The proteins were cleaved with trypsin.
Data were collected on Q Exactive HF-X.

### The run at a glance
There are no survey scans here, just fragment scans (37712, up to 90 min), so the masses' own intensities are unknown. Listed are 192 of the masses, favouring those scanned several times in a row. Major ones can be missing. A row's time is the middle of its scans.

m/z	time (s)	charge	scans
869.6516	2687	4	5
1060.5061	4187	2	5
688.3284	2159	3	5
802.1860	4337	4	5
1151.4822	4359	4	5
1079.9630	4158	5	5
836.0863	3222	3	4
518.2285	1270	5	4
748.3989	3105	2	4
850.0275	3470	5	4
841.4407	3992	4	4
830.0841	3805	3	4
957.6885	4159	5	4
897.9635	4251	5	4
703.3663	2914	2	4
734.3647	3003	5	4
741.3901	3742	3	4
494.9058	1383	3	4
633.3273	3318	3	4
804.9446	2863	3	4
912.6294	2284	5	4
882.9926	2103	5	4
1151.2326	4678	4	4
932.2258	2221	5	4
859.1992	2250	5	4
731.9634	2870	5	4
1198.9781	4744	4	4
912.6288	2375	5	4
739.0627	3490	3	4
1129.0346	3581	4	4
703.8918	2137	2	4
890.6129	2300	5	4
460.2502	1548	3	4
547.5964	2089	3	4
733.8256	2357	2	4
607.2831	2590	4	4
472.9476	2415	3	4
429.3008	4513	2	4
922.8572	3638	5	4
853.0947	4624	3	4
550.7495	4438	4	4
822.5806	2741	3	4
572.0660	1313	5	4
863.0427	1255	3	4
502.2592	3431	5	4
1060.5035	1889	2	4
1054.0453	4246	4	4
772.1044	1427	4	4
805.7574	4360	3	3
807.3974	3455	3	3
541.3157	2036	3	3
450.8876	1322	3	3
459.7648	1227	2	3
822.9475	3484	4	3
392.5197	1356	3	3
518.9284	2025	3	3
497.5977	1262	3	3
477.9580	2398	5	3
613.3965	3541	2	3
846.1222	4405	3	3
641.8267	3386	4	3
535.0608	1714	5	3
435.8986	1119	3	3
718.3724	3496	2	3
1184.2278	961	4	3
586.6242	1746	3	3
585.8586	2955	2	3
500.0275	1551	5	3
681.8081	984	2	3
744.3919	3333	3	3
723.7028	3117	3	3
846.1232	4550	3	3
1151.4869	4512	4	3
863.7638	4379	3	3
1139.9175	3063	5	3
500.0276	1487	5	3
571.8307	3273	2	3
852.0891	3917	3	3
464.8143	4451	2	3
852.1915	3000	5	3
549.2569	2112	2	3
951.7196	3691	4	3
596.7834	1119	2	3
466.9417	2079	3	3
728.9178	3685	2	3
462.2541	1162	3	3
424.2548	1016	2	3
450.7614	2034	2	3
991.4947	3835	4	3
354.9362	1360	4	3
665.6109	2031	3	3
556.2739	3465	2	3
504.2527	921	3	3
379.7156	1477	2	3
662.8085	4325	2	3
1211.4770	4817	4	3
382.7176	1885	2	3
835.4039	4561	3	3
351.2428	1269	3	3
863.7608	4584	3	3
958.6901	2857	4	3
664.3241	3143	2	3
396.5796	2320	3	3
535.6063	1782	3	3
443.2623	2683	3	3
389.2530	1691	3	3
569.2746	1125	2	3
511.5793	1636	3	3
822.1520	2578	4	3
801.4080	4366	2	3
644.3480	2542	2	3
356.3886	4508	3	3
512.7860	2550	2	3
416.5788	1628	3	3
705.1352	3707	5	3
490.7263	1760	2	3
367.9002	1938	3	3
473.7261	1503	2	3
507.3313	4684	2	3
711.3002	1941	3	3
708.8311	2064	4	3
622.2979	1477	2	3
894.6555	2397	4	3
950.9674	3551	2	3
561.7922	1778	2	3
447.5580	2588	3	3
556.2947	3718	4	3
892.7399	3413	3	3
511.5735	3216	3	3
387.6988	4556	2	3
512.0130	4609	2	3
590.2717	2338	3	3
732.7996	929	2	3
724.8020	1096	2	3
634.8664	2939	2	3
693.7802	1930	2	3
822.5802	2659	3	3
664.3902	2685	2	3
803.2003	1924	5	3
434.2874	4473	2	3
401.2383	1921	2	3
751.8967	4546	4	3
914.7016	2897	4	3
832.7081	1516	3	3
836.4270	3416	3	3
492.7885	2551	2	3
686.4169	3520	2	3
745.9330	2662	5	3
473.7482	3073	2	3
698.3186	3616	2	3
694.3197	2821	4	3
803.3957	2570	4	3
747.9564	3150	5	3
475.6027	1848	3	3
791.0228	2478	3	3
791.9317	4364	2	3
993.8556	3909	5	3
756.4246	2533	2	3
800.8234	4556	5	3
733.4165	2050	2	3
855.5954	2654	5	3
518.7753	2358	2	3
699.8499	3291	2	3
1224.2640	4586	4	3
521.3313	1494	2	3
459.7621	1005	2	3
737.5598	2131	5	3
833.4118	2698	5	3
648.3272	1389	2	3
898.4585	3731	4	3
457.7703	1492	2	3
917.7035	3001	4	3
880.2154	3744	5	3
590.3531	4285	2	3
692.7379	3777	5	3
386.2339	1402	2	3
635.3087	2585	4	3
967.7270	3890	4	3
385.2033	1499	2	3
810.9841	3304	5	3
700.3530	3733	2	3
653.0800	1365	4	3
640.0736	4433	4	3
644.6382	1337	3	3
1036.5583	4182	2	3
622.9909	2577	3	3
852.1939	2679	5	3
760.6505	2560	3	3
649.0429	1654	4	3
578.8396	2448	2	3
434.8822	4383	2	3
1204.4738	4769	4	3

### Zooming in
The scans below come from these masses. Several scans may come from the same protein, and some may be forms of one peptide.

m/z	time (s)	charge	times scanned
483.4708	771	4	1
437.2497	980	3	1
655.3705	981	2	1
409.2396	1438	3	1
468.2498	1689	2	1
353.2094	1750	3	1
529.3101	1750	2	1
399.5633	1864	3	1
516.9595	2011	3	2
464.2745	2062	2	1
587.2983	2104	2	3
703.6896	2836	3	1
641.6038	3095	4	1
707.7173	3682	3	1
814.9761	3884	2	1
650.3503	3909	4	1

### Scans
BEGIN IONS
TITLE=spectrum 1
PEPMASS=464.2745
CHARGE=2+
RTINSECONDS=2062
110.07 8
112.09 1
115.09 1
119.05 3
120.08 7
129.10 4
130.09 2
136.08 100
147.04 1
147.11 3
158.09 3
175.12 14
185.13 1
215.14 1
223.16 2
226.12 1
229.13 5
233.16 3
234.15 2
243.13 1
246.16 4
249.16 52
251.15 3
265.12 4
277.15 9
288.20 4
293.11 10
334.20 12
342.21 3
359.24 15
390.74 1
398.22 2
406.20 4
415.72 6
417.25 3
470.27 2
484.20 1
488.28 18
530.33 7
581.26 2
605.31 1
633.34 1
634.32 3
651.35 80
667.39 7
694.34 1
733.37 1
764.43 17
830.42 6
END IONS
ID: FLHIELR
Certainty: almost certain
Matched peaks: 110.07 (Imm-H) | 112.09 (Imm-R-NH3) | 120.08 (Imm-F) | 158.09 (y(1)-NH3) | 175.12 (y(1)) | 233.16 (a(2)) | 288.20 (y(2)) | 334.20 (y(5)++) | 390.74 (y(6)++) | 398.22 (b(3)) | 417.25 (y(3)) | 530.33 (y(4)) | 667.39 (y(5))
Looks chimeric with: YLYEIAR [z=2] - 246.16 (y(2)) | 277.15 (b(2)) | 359.24 (y(3)) | 488.28 (y(4)) | 651.35 (y(5)) | 764.43 (y(6))

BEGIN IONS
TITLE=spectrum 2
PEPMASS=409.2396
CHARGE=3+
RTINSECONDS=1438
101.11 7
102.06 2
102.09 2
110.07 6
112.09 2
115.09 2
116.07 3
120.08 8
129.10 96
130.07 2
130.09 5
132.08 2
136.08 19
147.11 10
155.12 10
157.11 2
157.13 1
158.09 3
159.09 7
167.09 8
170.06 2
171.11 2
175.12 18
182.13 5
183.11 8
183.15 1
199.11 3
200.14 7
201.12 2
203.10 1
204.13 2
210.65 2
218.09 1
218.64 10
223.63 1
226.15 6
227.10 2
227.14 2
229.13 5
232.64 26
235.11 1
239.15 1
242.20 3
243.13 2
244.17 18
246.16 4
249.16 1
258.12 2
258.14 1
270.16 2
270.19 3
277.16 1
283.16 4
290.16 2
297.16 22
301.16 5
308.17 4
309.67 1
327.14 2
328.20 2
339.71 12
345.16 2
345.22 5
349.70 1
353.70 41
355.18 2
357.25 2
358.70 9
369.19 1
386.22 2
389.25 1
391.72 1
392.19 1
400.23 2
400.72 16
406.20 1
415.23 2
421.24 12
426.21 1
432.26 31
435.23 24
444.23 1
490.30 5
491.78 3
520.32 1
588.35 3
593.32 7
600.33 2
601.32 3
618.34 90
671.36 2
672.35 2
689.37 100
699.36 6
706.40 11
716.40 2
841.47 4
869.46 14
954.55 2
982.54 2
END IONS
ID: RIH[+57.0215]ELYLPK
Certainty: highly likely
Matched peaks: 101.11 (Imm-K) | 102.06 (Imm-E) | 110.07 (Imm-H) | 112.09 (Imm-R-NH3) | 129.10 (y(1)-H2O) | 130.09 (y(1)-NH3) | 136.08 (Imm-Y) | 147.11 (y(1)) | 223.63 (b(3)-H2O++) | 226.15 (y(2)-H2O) | 227.14 (y(2)-NH3) | 232.64 (b(3)++) | 242.20 (a(2)) | 244.17 (y(2)) | 270.19 (b(2)) | 297.16 (b(4)++) | 353.70 (b(5)++) | 357.25 (y(3)) | 406.20 (internal ELY) | 435.23 (b(6)++) | 491.78 (b(7)++) | 520.32 (y(4)) | 593.32 (b(4)) | 689.37 (b(5)-NH3) | 706.40 (b(5)) | 841.47 (a(6)) | 869.46 (b(6)) | 954.55 (a(7)) | 982.54 (b(7))

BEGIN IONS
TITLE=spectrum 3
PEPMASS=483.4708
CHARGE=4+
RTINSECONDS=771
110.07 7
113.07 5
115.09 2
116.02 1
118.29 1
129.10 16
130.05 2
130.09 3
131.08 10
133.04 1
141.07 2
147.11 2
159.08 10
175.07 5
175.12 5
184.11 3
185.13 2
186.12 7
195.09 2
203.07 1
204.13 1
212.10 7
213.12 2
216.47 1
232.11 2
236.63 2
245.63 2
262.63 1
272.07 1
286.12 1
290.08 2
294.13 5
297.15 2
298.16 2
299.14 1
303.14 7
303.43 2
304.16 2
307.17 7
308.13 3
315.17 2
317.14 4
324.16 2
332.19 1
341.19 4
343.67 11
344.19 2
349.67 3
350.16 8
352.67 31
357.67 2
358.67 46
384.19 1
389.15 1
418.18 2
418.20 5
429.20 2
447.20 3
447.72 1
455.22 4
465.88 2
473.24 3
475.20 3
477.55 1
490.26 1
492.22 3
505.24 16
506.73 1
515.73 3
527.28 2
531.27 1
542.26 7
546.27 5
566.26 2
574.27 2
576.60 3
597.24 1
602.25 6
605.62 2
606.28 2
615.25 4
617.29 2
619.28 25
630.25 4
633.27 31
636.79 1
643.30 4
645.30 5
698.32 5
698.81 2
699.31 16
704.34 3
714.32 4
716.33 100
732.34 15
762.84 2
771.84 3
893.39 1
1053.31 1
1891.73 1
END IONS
ID: DSGKEQGPTHGHGWDHGK with an M+1 precursor
Certainty: highly likely
Matched peaks: 110.07 (Imm-H) | 129.10 (y(1)-H2O) | 130.09 (y(1)-NH3) | 147.11 (y(1)) | 175.07 (a(2)) | 186.12 (y(2)-H2O) | 203.07 (b(2)) | 204.13 (y(2)) | 324.16 (y(3)-NH3) | 341.19 (y(3)) | 429.20 (y(12)+++) | 447.20 (y(8)++) | 492.22 (b(14)+++) | 506.73 (y(9)-H2O++) | 515.73 (y(9)++) | 566.26 (y(10)++) | 576.60 (y(16)+++) | 605.62 (y(17)+++) | 643.30 (y(12)++) | 698.32 (y(13)-H2O++) | 698.81 (y(13)-NH3++) | 699.31 (y(6)) | 762.84 (y(14)-H2O++) | 771.84 (y(14)++) | 893.39 (y(8))

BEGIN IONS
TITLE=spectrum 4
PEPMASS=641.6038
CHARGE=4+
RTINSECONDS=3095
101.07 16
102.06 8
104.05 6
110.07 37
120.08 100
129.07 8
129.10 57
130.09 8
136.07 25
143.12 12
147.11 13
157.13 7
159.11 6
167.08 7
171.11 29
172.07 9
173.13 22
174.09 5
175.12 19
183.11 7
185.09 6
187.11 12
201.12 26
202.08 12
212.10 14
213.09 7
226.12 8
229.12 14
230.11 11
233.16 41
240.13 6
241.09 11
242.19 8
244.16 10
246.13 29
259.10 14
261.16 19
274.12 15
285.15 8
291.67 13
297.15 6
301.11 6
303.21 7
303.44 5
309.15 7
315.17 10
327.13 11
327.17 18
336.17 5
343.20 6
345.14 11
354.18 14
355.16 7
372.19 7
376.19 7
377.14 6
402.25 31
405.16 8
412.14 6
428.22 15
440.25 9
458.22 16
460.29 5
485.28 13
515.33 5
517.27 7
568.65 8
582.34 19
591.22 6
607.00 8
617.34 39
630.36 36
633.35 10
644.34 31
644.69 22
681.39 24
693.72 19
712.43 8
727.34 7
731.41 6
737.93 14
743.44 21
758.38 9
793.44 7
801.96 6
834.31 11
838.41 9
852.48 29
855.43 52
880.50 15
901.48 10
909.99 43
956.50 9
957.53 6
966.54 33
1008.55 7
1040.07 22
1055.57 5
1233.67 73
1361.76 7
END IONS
ID: LGNSLFLDTQLKPQQHILDNIR
Certainty: almost certain
Matched peaks: 101.07 (Imm-Q) | 110.07 (Imm-H) | 120.08 (Imm-F) | 143.12 (a(2)) | 171.11 (b(2)) | 172.07 (internal GN) | 173.13 (internal SL-CO) | 174.09 (internal NS-CO) | 175.12 (y(1)) | 183.11 (internal SL-H2O) | 201.12 (internal SL) | 202.08 (internal NS) | 212.10 (internal TQ-H2O) | 226.12 (internal PQ) | 229.12 (internal LD) | 230.11 (internal TQ) | 233.16 (internal LF-CO) | 241.09 (internal GNS-H2O) | 242.19 (internal LK) | 259.10 (internal GNS) | 261.16 (internal LF) | 285.15 (b(3)) | 297.15 (internal NSL-H2O) | 315.17 (internal NSL) | 327.13 (internal DTQ-H2O) | 343.20 (internal TQL) | 345.14 (internal DTQ) | 354.18 (b(4)-H2O) | 355.16 (b(4)-NH3) | 372.19 (b(4)) | 376.19 (internal FLD) | 402.25 (y(3)) | 458.22 (internal LDTQ) | 517.27 (y(4)) | 568.65 (y(14)+++) | 607.00 (y(15)+++) | 617.34 (y(10)++) | 630.36 (y(5)) | 644.69 (y(16)+++) | 681.39 (y(11)++) | 693.72 (y(17)+++) | 731.41 (y(18)+++) | 737.93 (y(12)++) | 743.44 (y(6)) | 793.44 (y(13)-NH3++) | 801.96 (y(13)++) | 852.48 (y(14)++) | 880.50 (y(7)) | 901.48 (y(15)-NH3++) | 909.99 (y(15)++) | 957.53 (y(16)-H2O++) | 966.54 (y(16)++) | 1008.55 (y(8)) | 1040.07 (y(17)++) | 1233.67 (y(10)) | 1361.76 (y(11))

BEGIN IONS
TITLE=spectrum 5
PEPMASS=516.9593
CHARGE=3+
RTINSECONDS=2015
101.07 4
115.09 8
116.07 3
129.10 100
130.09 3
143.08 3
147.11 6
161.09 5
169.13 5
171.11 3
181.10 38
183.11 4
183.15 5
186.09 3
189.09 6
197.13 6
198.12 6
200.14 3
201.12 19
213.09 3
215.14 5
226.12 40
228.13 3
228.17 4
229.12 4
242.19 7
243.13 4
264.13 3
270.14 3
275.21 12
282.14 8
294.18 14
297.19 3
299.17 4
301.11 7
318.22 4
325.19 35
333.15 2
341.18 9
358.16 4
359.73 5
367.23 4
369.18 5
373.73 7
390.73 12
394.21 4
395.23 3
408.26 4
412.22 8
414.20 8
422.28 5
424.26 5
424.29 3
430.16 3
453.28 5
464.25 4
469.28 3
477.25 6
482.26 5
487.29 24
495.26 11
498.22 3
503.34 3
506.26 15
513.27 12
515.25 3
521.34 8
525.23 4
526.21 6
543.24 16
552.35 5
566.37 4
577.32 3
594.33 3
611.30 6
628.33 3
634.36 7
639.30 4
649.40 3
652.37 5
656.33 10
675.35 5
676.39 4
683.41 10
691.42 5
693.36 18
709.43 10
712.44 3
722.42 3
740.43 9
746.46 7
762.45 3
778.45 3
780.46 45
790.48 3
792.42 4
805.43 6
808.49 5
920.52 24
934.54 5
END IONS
ID: IEDANLIPPVPDKK
Certainty: almost certain
Matched peaks: 129.10 (y(1)-H2O) | 130.09 (y(1)-NH3) | 147.11 (y(1)) | 215.14 (a(2)) | 243.13 (b(2)) | 275.21 (y(2)) | 294.18 (internal PPV) | 299.17 (internal ANL) | 301.11 (internal DAN) | 341.18 (internal PDK) | 358.16 (b(3)) | 390.73 (y(7)++) | 414.20 (internal DANL) | 430.16 (internal EDAN) | 469.28 (y(4)-H2O) | 487.29 (y(4)) | 506.26 (internal PPVPD) | 515.25 (a(5)) | 525.23 (b(5)-H2O) | 526.21 (b(5)-NH3) | 543.24 (b(5)) | 628.33 (a(6)) | 634.36 (internal PPVPDK) | 639.30 (b(6)-NH3) | 656.33 (b(6)) | 683.41 (y(6)) | 762.45 (y(7)-H2O) | 780.46 (y(7))

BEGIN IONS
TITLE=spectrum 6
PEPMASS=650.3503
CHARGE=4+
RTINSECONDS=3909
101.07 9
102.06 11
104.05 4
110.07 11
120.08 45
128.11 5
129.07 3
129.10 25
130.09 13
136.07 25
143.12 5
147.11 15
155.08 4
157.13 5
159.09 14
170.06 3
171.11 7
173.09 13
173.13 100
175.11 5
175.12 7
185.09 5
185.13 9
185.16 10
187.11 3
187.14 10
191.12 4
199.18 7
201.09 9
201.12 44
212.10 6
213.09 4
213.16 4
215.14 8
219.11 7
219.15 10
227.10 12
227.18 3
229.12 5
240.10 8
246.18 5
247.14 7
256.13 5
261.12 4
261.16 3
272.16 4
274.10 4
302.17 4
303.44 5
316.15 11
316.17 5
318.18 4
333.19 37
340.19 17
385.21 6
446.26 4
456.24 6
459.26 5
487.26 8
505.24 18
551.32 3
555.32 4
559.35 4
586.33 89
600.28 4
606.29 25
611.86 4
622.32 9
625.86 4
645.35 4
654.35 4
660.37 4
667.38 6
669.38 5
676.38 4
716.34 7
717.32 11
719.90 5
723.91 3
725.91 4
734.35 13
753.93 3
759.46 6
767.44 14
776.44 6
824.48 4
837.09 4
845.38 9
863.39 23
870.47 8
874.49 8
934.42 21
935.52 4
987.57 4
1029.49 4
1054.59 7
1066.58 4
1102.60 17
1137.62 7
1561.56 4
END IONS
ID: SITTALDHKVSALLTLAEQTGDWK
Certainty: almost certain
Matched peaks: 101.07 (Imm-Q) | 102.06 (Imm-E) | 110.07 (Imm-H) | 129.10 (y(1)-H2O) | 130.09 (y(1)-NH3) | 147.11 (y(1)) | 155.08 (internal TA-H2O) | 157.13 (internal AL-CO) | 159.09 (Imm-W) | 173.09 (internal TA) | 173.13 (a(2)) | 185.13 (internal AL) | 187.11 (internal VS) | 187.14 (internal IT-CO) | 199.18 (internal LL-CO) | 201.09 (internal AE) | 201.12 (b(2)) | 215.14 (internal IT) | 227.18 (internal LL) | 229.12 (internal LD) | 272.16 (internal SAL) | 274.10 (internal TGD) | 302.17 (b(3)) | 316.17 (y(2)-NH3) | 333.19 (y(2)) | 385.21 (b(11)+++) | 456.24 (b(5)-H2O) | 505.24 (y(4)) | 606.29 (y(5)) | 622.32 (y(11)-H2O++) | 660.37 (b(13)-H2O++) | 669.38 (b(13)++) | 716.34 (y(6)-H2O) | 717.32 (y(6)-NH3) | 725.91 (b(14)++) | 734.35 (y(6)) | 767.44 (b(15)-H2O++) | 776.44 (b(15)++) | 824.48 (b(16)-NH3++) | 845.38 (y(7)-H2O) | 863.39 (y(7)) | 934.42 (y(8)) | 1029.49 (y(9)-H2O) | 1066.58 (b(10))

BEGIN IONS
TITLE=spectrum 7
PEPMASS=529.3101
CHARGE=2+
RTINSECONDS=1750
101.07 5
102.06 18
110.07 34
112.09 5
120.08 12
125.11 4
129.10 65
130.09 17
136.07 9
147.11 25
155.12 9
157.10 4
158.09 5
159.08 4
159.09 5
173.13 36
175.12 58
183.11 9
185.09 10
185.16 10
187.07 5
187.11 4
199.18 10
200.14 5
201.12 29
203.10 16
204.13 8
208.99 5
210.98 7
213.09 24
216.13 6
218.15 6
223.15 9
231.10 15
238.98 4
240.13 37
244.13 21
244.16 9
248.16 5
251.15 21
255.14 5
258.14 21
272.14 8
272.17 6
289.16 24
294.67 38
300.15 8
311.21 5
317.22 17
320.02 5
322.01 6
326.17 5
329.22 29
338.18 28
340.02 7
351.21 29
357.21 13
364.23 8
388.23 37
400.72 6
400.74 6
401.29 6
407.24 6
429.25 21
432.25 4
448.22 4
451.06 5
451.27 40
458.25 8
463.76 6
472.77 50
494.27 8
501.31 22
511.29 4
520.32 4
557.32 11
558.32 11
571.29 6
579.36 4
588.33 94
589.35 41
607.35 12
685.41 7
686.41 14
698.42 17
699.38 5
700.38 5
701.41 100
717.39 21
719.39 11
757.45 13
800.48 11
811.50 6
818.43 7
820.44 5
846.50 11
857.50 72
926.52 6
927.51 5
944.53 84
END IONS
ID: LSGVLHIYR
Certainty: almost certain
Matched peaks: 110.07 (Imm-H) | 112.09 (Imm-R-NH3) | 129.10 (internal GV-CO) | 136.07 (Imm-Y) | 157.10 (internal GV) | 158.09 (y(1)-NH3) | 173.13 (a(2)) | 175.12 (y(1)) | 183.11 (b(2)-H2O) | 201.12 (b(2)) | 223.15 (internal LH-CO) | 240.13 (b(3)-H2O) | 244.13 (internal SGV) | 251.15 (internal LH) | 258.14 (b(3)) | 294.67 (y(4)++) | 329.22 (a(4)) | 338.18 (y(2)) | 351.21 (y(5)++) | 357.21 (b(4)) | 364.23 (internal LHI) | 400.74 (y(6)++) | 407.24 (internal GVLH) | 429.25 (y(7)++) | 451.27 (y(3)) | 463.76 (y(8)-H2O++) | 472.77 (y(8)++) | 571.29 (y(4)-NH3) | 579.36 (a(6)) | 588.33 (y(4)) | 589.35 (b(6)-H2O) | 607.35 (b(6)) | 701.41 (y(5)) | 800.48 (y(6)) | 857.50 (y(7)) | 926.52 (y(8)-H2O) | 927.51 (y(8)-NH3) | 944.53 (y(8))

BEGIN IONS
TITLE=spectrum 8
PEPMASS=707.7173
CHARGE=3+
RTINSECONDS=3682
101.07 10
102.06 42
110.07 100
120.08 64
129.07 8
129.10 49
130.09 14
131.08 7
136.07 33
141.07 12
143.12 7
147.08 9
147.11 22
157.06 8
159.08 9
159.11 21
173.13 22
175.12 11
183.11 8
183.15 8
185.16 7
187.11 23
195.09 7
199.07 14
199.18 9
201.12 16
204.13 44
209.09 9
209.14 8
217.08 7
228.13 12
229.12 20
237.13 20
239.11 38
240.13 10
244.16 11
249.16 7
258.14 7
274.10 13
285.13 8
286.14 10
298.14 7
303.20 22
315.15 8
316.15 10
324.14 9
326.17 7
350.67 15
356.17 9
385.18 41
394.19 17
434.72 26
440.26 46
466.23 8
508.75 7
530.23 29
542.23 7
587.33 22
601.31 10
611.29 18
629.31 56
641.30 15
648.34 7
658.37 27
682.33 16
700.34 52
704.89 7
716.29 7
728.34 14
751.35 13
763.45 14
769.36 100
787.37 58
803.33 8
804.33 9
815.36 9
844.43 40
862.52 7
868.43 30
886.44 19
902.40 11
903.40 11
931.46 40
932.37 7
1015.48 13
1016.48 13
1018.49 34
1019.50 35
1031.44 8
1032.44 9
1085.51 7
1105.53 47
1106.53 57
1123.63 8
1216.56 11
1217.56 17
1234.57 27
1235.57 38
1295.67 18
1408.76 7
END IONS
ID: LNSGEVIIGDGGFVFALEKR
Certainty: highly likely
Matched peaks: 102.06 (Imm-E) | 120.08 (Imm-F) | 175.12 (y(1)) | 228.13 (b(2)) | 298.14 (b(3)-NH3) | 648.34 (y(12)++) | 704.89 (y(13)++) | 763.45 (y(6)) | 862.52 (y(7)) | 1123.63 (y(10)) | 1295.67 (y(12)) | 1408.76 (y(13))
Looks chimeric with: HTFSGVASVESSSGEAFHVGK [z=3] - 147.11 (y(1)) | 204.13 (y(2)) | 239.11 (b(2)) | 303.20 (y(3)) | 440.26 (y(4)) | 530.23 (b(5)) | 587.33 (y(5)) | 629.31 (b(6)) | 658.37 (y(6)) | 700.34 (b(7)) | 787.37 (b(8)) | 844.43 (y(8)) | 886.44 (b(9)) | 931.46 (y(9)) | 1015.48 (b(10)) | 1018.49 (y(10)) | 1105.53 (y(11)) | 1234.57 (y(12))

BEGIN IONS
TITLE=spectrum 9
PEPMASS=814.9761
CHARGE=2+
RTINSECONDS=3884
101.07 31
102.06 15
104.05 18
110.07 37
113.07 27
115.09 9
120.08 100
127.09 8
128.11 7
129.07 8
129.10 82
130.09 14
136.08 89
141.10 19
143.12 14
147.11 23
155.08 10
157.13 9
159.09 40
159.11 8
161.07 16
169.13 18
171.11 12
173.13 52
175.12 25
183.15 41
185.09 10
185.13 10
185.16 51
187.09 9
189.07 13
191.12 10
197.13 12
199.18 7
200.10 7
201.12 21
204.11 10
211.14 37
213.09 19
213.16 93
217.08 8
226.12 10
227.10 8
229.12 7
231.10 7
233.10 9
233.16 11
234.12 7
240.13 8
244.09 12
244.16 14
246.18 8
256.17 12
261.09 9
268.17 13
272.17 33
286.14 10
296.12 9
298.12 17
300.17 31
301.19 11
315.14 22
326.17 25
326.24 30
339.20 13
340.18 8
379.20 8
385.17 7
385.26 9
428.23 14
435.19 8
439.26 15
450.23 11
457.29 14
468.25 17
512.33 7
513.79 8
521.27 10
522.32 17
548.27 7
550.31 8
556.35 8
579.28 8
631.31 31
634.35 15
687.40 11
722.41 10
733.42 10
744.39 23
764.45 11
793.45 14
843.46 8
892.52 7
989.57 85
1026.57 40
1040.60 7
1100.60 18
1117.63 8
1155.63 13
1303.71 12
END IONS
ID: IVLWQPVAAEYIVK
Certainty: almost certain
Matched peaks: 101.07 (Imm-Q) | 102.06 (Imm-E) | 129.10 (y(1)-H2O) | 130.09 (y(1)-NH3) | 136.08 (Imm-Y) | 147.11 (y(1)) | 159.09 (Imm-W) | 185.16 (a(2)) | 213.16 (b(2)) | 246.18 (y(2)) | 268.17 (internal PVA) | 326.24 (b(3)) | 339.20 (internal PVAA) | 428.23 (internal LWQ) | 435.19 (internal AAEY) | 468.25 (internal PVAAE) | 512.33 (b(4)) | 522.32 (y(4)) | 550.31 (y(10)-H2O++) | 631.31 (internal PVAAEY) | 634.35 (y(5)-NH3) | 722.41 (y(6)) | 793.45 (y(7)) | 892.52 (y(8)) | 989.57 (y(9)) | 1100.60 (y(10)-NH3) | 1117.63 (y(10)) | 1303.71 (y(11))

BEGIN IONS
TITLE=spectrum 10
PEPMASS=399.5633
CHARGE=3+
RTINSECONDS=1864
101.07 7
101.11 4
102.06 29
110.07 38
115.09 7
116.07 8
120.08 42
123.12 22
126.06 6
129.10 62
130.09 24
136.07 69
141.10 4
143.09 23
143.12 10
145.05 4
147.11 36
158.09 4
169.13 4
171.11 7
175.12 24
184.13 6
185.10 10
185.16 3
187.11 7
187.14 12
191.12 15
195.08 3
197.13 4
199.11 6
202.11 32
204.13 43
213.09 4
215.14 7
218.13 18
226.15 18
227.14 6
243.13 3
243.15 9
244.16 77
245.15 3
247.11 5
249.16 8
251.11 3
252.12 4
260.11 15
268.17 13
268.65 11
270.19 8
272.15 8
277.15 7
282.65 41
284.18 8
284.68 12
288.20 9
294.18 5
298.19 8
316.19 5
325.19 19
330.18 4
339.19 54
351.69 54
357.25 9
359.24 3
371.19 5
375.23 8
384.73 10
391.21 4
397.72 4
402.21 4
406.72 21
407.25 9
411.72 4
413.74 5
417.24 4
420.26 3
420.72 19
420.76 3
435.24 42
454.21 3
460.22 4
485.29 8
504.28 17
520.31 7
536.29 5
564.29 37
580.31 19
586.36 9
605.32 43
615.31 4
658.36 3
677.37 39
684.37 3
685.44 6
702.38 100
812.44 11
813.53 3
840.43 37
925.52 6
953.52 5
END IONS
Against scan 2, the neutral mass is about 29.03 Da lighter. Shared peaks include that scan's y(1), y(2), y(3) and y(4). Shifted by that mass, divided by the ion's charge: scan 2's b(3)++ to 218.13, b(4) to 564.29, b(4)++ to 282.65, b(5) to 677.37, b(5)++ to 339.19.
ID: [+27.9949]-RIHELYLPK
Certainty: highly likely
Matched peaks: 101.11 (Imm-K) | 102.06 (Imm-E) | 110.07 (Imm-H) | 129.10 (y(1)-H2O) | 130.09 (y(1)-NH3) | 136.07 (Imm-Y) | 147.11 (y(1)) | 185.10 (b(1)) | 218.13 (b(3)++) | 226.15 (y(2)-H2O) | 227.14 (y(2)-NH3) | 244.16 (y(2)) | 270.19 (a(2)) | 282.65 (b(4)++) | 298.19 (b(2)) | 330.18 (b(5)-H2O++) | 339.19 (b(5)++) | 357.25 (y(3)) | 407.25 (a(3)) | 411.72 (b(6)-H2O++) | 420.72 (b(6)++) | 435.24 (b(3)) | 520.31 (y(4)) | 536.29 (a(4)) | 564.29 (b(4)) | 677.37 (b(5)) | 812.44 (a(6)) | 840.43 (b(6)) | 925.52 (a(7)) | 953.52 (b(7))

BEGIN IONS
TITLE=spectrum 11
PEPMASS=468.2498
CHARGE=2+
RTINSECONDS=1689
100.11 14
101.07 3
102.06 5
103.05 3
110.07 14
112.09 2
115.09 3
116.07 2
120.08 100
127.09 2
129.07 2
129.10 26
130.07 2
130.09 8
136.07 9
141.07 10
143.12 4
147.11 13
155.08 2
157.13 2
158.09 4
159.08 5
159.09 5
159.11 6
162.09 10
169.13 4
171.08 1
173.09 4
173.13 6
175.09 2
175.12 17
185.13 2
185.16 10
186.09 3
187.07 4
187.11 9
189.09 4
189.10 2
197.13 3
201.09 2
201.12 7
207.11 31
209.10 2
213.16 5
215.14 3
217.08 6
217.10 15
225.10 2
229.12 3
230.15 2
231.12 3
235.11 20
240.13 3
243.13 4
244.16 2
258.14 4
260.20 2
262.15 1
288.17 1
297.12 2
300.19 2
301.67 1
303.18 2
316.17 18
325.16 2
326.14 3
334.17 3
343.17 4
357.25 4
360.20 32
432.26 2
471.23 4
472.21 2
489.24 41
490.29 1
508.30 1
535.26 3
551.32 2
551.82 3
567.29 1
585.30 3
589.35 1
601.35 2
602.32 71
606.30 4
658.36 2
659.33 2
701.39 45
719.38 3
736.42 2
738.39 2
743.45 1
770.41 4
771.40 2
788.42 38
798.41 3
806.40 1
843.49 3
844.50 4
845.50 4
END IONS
ID: FSVLEGQR
Certainty: almost certain
Matched peaks: 101.07 (Imm-Q) | 102.06 (Imm-E) | 112.09 (Imm-R-NH3) | 120.08 (Imm-F) | 158.09 (y(1)-NH3) | 159.08 (internal EG-CO) | 159.11 (internal SV-CO) | 175.12 (y(1)) | 185.16 (internal VL-CO) | 186.09 (internal GQ) | 187.07 (internal EG) | 187.11 (internal SV) | 207.11 (a(2)) | 213.16 (internal VL) | 215.14 (internal LE-CO) | 217.10 (b(2)-H2O) | 235.11 (b(2)) | 243.13 (internal LE) | 300.19 (internal SVL) | 301.67 (y(5)++) | 303.18 (y(2)) | 316.17 (b(3)-H2O) | 334.17 (b(3)) | 343.17 (y(3)-NH3) | 360.20 (y(3)) | 471.23 (y(4)-H2O) | 472.21 (y(4)-NH3) | 489.24 (y(4)) | 585.30 (y(5)-NH3) | 602.32 (y(5)) | 701.39 (y(6)) | 770.41 (y(7)-H2O) | 771.40 (y(7)-NH3) | 788.42 (y(7))

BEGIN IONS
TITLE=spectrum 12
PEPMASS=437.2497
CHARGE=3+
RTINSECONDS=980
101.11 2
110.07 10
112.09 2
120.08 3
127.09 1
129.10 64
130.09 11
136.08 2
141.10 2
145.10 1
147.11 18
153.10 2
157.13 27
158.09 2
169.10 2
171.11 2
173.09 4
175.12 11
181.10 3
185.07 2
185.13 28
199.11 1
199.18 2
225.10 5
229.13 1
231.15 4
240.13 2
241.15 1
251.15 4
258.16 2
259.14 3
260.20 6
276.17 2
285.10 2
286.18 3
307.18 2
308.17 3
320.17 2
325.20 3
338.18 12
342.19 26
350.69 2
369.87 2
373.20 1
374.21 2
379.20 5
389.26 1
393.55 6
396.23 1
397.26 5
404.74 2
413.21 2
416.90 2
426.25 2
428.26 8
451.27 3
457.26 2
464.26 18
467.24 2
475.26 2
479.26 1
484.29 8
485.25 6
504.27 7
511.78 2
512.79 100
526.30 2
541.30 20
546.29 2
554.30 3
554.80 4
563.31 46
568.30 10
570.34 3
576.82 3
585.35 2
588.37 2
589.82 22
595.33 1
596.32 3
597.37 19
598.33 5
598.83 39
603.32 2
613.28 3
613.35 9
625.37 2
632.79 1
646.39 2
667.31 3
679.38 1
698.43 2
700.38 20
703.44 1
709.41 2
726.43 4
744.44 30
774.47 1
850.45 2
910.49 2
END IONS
ID: LATPARPGATQAR
Certainty: almost certain
Matched peaks: 112.09 (Imm-R-NH3) | 141.10 (internal PA-CO) | 145.10 (internal AT-CO) | 157.13 (a(2)) | 158.09 (y(1)-NH3) | 169.10 (internal PA) | 171.11 (internal TP-CO) | 173.09 (internal AT) | 175.12 (y(1)) | 181.10 (internal TP-H2O) | 185.13 (b(2)) | 199.11 (internal TP) | 229.13 (y(2)-NH3) | 286.18 (b(3)) | 325.20 (internal PAR) | 342.19 (y(10)+++) | 350.69 (y(7)++) | 374.21 (y(3)) | 426.25 (internal TPAR) | 457.26 (y(4)-H2O) | 464.26 (y(9)++) | 475.26 (y(4)) | 504.27 (y(10)-NH3++) | 512.79 (y(10)++) | 554.30 (y(11)-H2O++) | 554.80 (y(11)-NH3++) | 563.31 (y(11)++) | 589.82 (y(12)-H2O++) | 598.83 (y(12)++) | 603.32 (y(6)) | 700.38 (y(7)) | 910.49 (y(9)-NH3)
Looks chimeric with: KFISHIK [z=2] - 147.11 (y(1)) | 260.20 (y(2)) | 276.17 (b(2)) | 389.26 (b(3)) | 397.26 (y(3)) | 484.29 (y(4)) | 597.37 (y(5)) | 613.35 (b(5)) | 726.43 (b(6)) | 744.44 (y(6))

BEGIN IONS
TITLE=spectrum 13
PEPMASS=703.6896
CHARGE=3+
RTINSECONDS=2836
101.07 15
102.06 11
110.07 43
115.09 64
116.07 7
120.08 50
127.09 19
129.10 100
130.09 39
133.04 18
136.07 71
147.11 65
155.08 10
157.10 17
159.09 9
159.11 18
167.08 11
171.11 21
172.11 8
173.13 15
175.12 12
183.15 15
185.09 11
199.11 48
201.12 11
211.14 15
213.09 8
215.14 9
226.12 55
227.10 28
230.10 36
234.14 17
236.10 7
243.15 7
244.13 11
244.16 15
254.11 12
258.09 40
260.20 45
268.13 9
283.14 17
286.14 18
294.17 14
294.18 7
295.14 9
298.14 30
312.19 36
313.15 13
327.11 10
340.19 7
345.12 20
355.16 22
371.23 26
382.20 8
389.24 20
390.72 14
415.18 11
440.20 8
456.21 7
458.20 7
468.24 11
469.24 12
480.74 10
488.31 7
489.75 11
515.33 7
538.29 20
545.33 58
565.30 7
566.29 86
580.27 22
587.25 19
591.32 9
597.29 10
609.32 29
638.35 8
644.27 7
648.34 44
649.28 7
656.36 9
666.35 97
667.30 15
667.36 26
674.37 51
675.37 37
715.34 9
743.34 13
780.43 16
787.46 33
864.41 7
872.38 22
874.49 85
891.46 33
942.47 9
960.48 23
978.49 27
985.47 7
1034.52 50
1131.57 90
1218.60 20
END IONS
ID: TPLPEAGPQSPC[+57.0215]SLEGVEIK
Certainty: almost certain
Matched peaks: 101.07 (Imm-Q) | 102.06 (Imm-E) | 127.09 (internal GP-CO) | 129.10 (y(1)-H2O) | 130.09 (y(1)-NH3) | 133.04 (Imm-C(cam)) | 147.11 (y(1)) | 155.08 (internal GP) | 157.10 (internal GV) | 167.08 (internal SP-H2O) | 171.11 (a(2)) | 173.13 (internal SL-CO) | 183.15 (internal PL-CO) | 185.09 (internal SP) | 199.11 (b(2)) | 201.12 (internal SL) | 211.14 (internal PL) | 226.12 (internal PQ) | 227.10 (internal PE) | 230.10 (internal PC[+57.0215]-CO) | 258.09 (internal PC[+57.0215]) | 260.20 (y(2)) | 268.13 (internal EGV-H2O) | 283.14 (internal GPQ) | 286.14 (internal EGV) | 294.18 (b(3)-H2O) | 295.14 (internal PQS-H2O) | 298.14 (internal PEA) | 312.19 (b(3)) | 313.15 (internal PQS) | 327.11 (internal SPC[+57.0215]-H2O) | 340.19 (internal LPE) | 345.12 (internal SPC[+57.0215]) | 355.16 (internal PEAG) | 371.23 (y(3)-H2O) | 389.24 (y(3)) | 415.18 (internal EGVE) | 458.20 (internal PC[+57.0215]SL) | 488.31 (y(4)) | 538.29 (b(5)) | 545.33 (y(5)) | 565.30 (internal PLPEAG) | 566.29 (y(10)++) | 580.27 (internal PEAGPQ) | 587.25 (internal PC[+57.0215]SLE) | 591.32 (b(6)-H2O) | 609.32 (b(6)) | 638.35 (a(7)) | 644.27 (internal PC[+57.0215]SLEG) | 648.34 (b(7)-H2O) | 656.36 (y(6)-H2O) | 666.35 (b(7)) | 674.37 (y(6)) | 787.46 (y(7)) | 874.49 (y(8)) | 891.46 (b(9)) | 960.48 (b(10)-H2O) | 978.49 (b(10)) | 1034.52 (y(9)) | 1131.57 (y(10)) | 1218.60 (y(11))

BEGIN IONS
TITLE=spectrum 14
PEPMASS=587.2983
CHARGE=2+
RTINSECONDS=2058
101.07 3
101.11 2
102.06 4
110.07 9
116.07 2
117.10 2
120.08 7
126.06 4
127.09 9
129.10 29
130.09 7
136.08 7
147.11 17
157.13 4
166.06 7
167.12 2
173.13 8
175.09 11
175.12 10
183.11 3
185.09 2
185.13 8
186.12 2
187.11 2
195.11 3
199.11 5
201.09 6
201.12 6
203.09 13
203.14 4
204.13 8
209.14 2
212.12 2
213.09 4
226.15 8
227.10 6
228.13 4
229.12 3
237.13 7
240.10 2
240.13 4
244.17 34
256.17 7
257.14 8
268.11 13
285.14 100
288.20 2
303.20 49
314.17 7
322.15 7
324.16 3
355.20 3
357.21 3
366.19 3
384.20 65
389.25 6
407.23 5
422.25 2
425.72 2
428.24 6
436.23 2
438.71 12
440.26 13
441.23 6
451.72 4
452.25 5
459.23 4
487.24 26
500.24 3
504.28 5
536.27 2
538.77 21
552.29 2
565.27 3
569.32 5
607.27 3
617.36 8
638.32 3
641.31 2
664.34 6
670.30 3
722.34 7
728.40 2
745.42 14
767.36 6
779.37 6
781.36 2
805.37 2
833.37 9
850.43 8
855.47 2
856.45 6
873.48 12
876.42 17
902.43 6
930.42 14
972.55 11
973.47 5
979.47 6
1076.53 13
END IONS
ID: PPEKGEEYPK
Certainty: highly likely
Matched peaks: 101.11 (Imm-K) | 102.06 (Imm-E) | 129.10 (y(1)-H2O) | 130.09 (y(1)-NH3) | 136.08 (Imm-Y) | 147.11 (y(1)) | 167.12 (a(2)) | 195.11 (b(2)) | 226.15 (y(2)-H2O) | 244.17 (y(2)) | 324.16 (b(3)) | 407.23 (y(3)) | 425.72 (y(7)++) | 452.25 (b(4)) | 536.27 (y(4)) | 538.77 (y(9)++) | 638.32 (b(6)) | 722.34 (y(6)) | 767.36 (b(7)) | 850.43 (y(7)) | 902.43 (a(8)) | 930.42 (b(8)) | 979.47 (y(8)) | 1076.53 (y(9))

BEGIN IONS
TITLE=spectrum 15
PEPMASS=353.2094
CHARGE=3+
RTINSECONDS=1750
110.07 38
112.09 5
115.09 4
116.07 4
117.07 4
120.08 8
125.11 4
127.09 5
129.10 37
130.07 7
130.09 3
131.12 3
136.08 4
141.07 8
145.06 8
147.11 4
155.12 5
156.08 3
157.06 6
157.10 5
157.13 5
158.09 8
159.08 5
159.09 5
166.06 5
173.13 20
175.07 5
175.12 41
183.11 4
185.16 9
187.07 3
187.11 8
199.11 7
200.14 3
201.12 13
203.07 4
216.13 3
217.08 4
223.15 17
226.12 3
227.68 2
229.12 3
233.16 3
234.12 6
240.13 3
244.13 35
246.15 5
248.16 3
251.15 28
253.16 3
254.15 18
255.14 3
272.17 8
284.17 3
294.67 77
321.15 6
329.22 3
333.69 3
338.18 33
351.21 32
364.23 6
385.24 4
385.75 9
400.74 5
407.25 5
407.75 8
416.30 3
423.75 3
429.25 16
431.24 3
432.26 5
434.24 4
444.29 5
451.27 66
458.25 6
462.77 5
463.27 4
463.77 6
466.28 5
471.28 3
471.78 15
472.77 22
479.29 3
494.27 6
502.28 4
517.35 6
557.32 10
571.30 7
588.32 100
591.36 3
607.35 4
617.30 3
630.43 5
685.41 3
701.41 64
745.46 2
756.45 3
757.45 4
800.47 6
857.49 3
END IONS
The same neutral mass as scan 7, at another charge and at about the same time. The peaks in common include scan 7's y(4)++, y(5), y(5)++, y(6), y(6)++, y(7), y(7)++ and y(8)++.
ID: LSGVLHIYR
Certainty: almost certain
Matched peaks: 110.07 (Imm-H) | 112.09 (Imm-R-NH3) | 117.07 (internal SG-CO) | 129.10 (internal GV-CO) | 136.08 (Imm-Y) | 145.06 (internal SG) | 157.10 (internal GV) | 158.09 (y(1)-NH3) | 173.13 (a(2)) | 175.12 (y(1)) | 183.11 (b(2)-H2O) | 201.12 (b(2)) | 223.15 (internal LH-CO) | 226.12 (internal SGV-H2O) | 240.13 (b(3)-H2O) | 244.13 (internal SGV) | 251.15 (internal LH) | 294.67 (y(4)++) | 321.15 (y(2)-NH3) | 338.18 (y(2)) | 351.21 (y(5)++) | 364.23 (internal LHI) | 400.74 (y(6)++) | 429.25 (y(7)++) | 434.24 (y(3)-NH3) | 451.27 (y(3)) | 463.77 (y(8)-H2O++) | 472.77 (y(8)++) | 571.30 (y(4)-NH3) | 588.32 (y(4)) | 607.35 (b(6)) | 701.41 (y(5)) | 800.47 (y(6)) | 857.49 (y(7))

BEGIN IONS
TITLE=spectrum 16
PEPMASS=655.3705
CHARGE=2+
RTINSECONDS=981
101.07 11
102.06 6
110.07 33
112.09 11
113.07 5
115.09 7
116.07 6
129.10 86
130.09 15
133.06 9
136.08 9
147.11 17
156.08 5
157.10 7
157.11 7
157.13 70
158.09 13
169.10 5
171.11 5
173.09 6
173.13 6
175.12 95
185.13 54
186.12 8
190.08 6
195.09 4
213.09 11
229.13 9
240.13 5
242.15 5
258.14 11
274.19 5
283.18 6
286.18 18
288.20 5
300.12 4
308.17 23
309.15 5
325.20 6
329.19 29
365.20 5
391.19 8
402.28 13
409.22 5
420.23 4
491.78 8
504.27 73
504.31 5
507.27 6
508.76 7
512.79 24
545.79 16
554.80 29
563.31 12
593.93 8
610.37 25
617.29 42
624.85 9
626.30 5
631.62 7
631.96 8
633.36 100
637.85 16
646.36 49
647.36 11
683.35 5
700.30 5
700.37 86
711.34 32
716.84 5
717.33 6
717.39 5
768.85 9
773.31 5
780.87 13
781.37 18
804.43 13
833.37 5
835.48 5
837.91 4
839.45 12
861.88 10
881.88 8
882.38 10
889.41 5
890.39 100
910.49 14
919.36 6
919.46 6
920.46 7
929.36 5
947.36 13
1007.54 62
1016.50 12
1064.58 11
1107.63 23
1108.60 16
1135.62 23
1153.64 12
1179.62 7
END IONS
Same neutral mass as scan 12, at another charge and at about the same time. The peaks in common include scan 12's b(2), b(3), y(1), y(7), y(10)++ and y(11)++.
ID: LATPARPGATQAR
Certainty: almost certain
Matched peaks: 101.07 (Imm-Q) | 112.09 (Imm-R-NH3) | 157.11 (y(1)-H2O) | 157.13 (a(2)) | 158.09 (y(1)-NH3) | 169.10 (internal PA) | 173.09 (internal AT) | 175.12 (y(1)) | 185.13 (b(2)) | 229.13 (y(2)-NH3) | 286.18 (b(3)) | 325.20 (internal PAR) | 420.23 (y(8)-NH3++) | 504.27 (y(10)-NH3++) | 512.79 (y(10)++) | 554.80 (y(11)-NH3++) | 563.31 (y(11)++) | 610.37 (b(6)) | 646.36 (prec-H2O++) | 683.35 (y(7)-NH3) | 700.37 (y(7)) | 835.48 (b(9)) | 839.45 (y(8)-NH3) | 910.49 (y(9)-NH3) | 1007.54 (y(10)-NH3) | 1064.58 (b(11)) | 1107.63 (a(12)) | 1135.62 (b(12)) | 1179.62 (y(12)-NH3)

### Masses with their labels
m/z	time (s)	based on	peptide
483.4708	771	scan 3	DSGKEQGPTHGHGWDHGK with an M+1 precursor
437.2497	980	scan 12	LATPARPGATQAR
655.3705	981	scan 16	LATPARPGATQAR
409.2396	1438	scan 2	RIH[+57.0215]ELYLPK
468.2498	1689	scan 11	FSVLEGQR
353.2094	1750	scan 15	LSGVLHIYR
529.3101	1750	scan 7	LSGVLHIYR
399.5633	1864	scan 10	[+27.9949]-RIHELYLPK
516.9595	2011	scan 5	IEDANLIPPVPDKK
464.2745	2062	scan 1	FLHIELR
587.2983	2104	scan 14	PPEKGEEYPK
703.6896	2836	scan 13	TPLPEAGPQSPC[+57.0215]SLEGVEIK
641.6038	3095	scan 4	LGNSLFLDTQLKPQQHILDNIR
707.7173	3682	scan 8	LNSGEVIIGDGGFVFALEKR
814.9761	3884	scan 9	IVLWQPVAAEYIVK
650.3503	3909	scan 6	SITTALDHKVSALLTLAEQTGDWK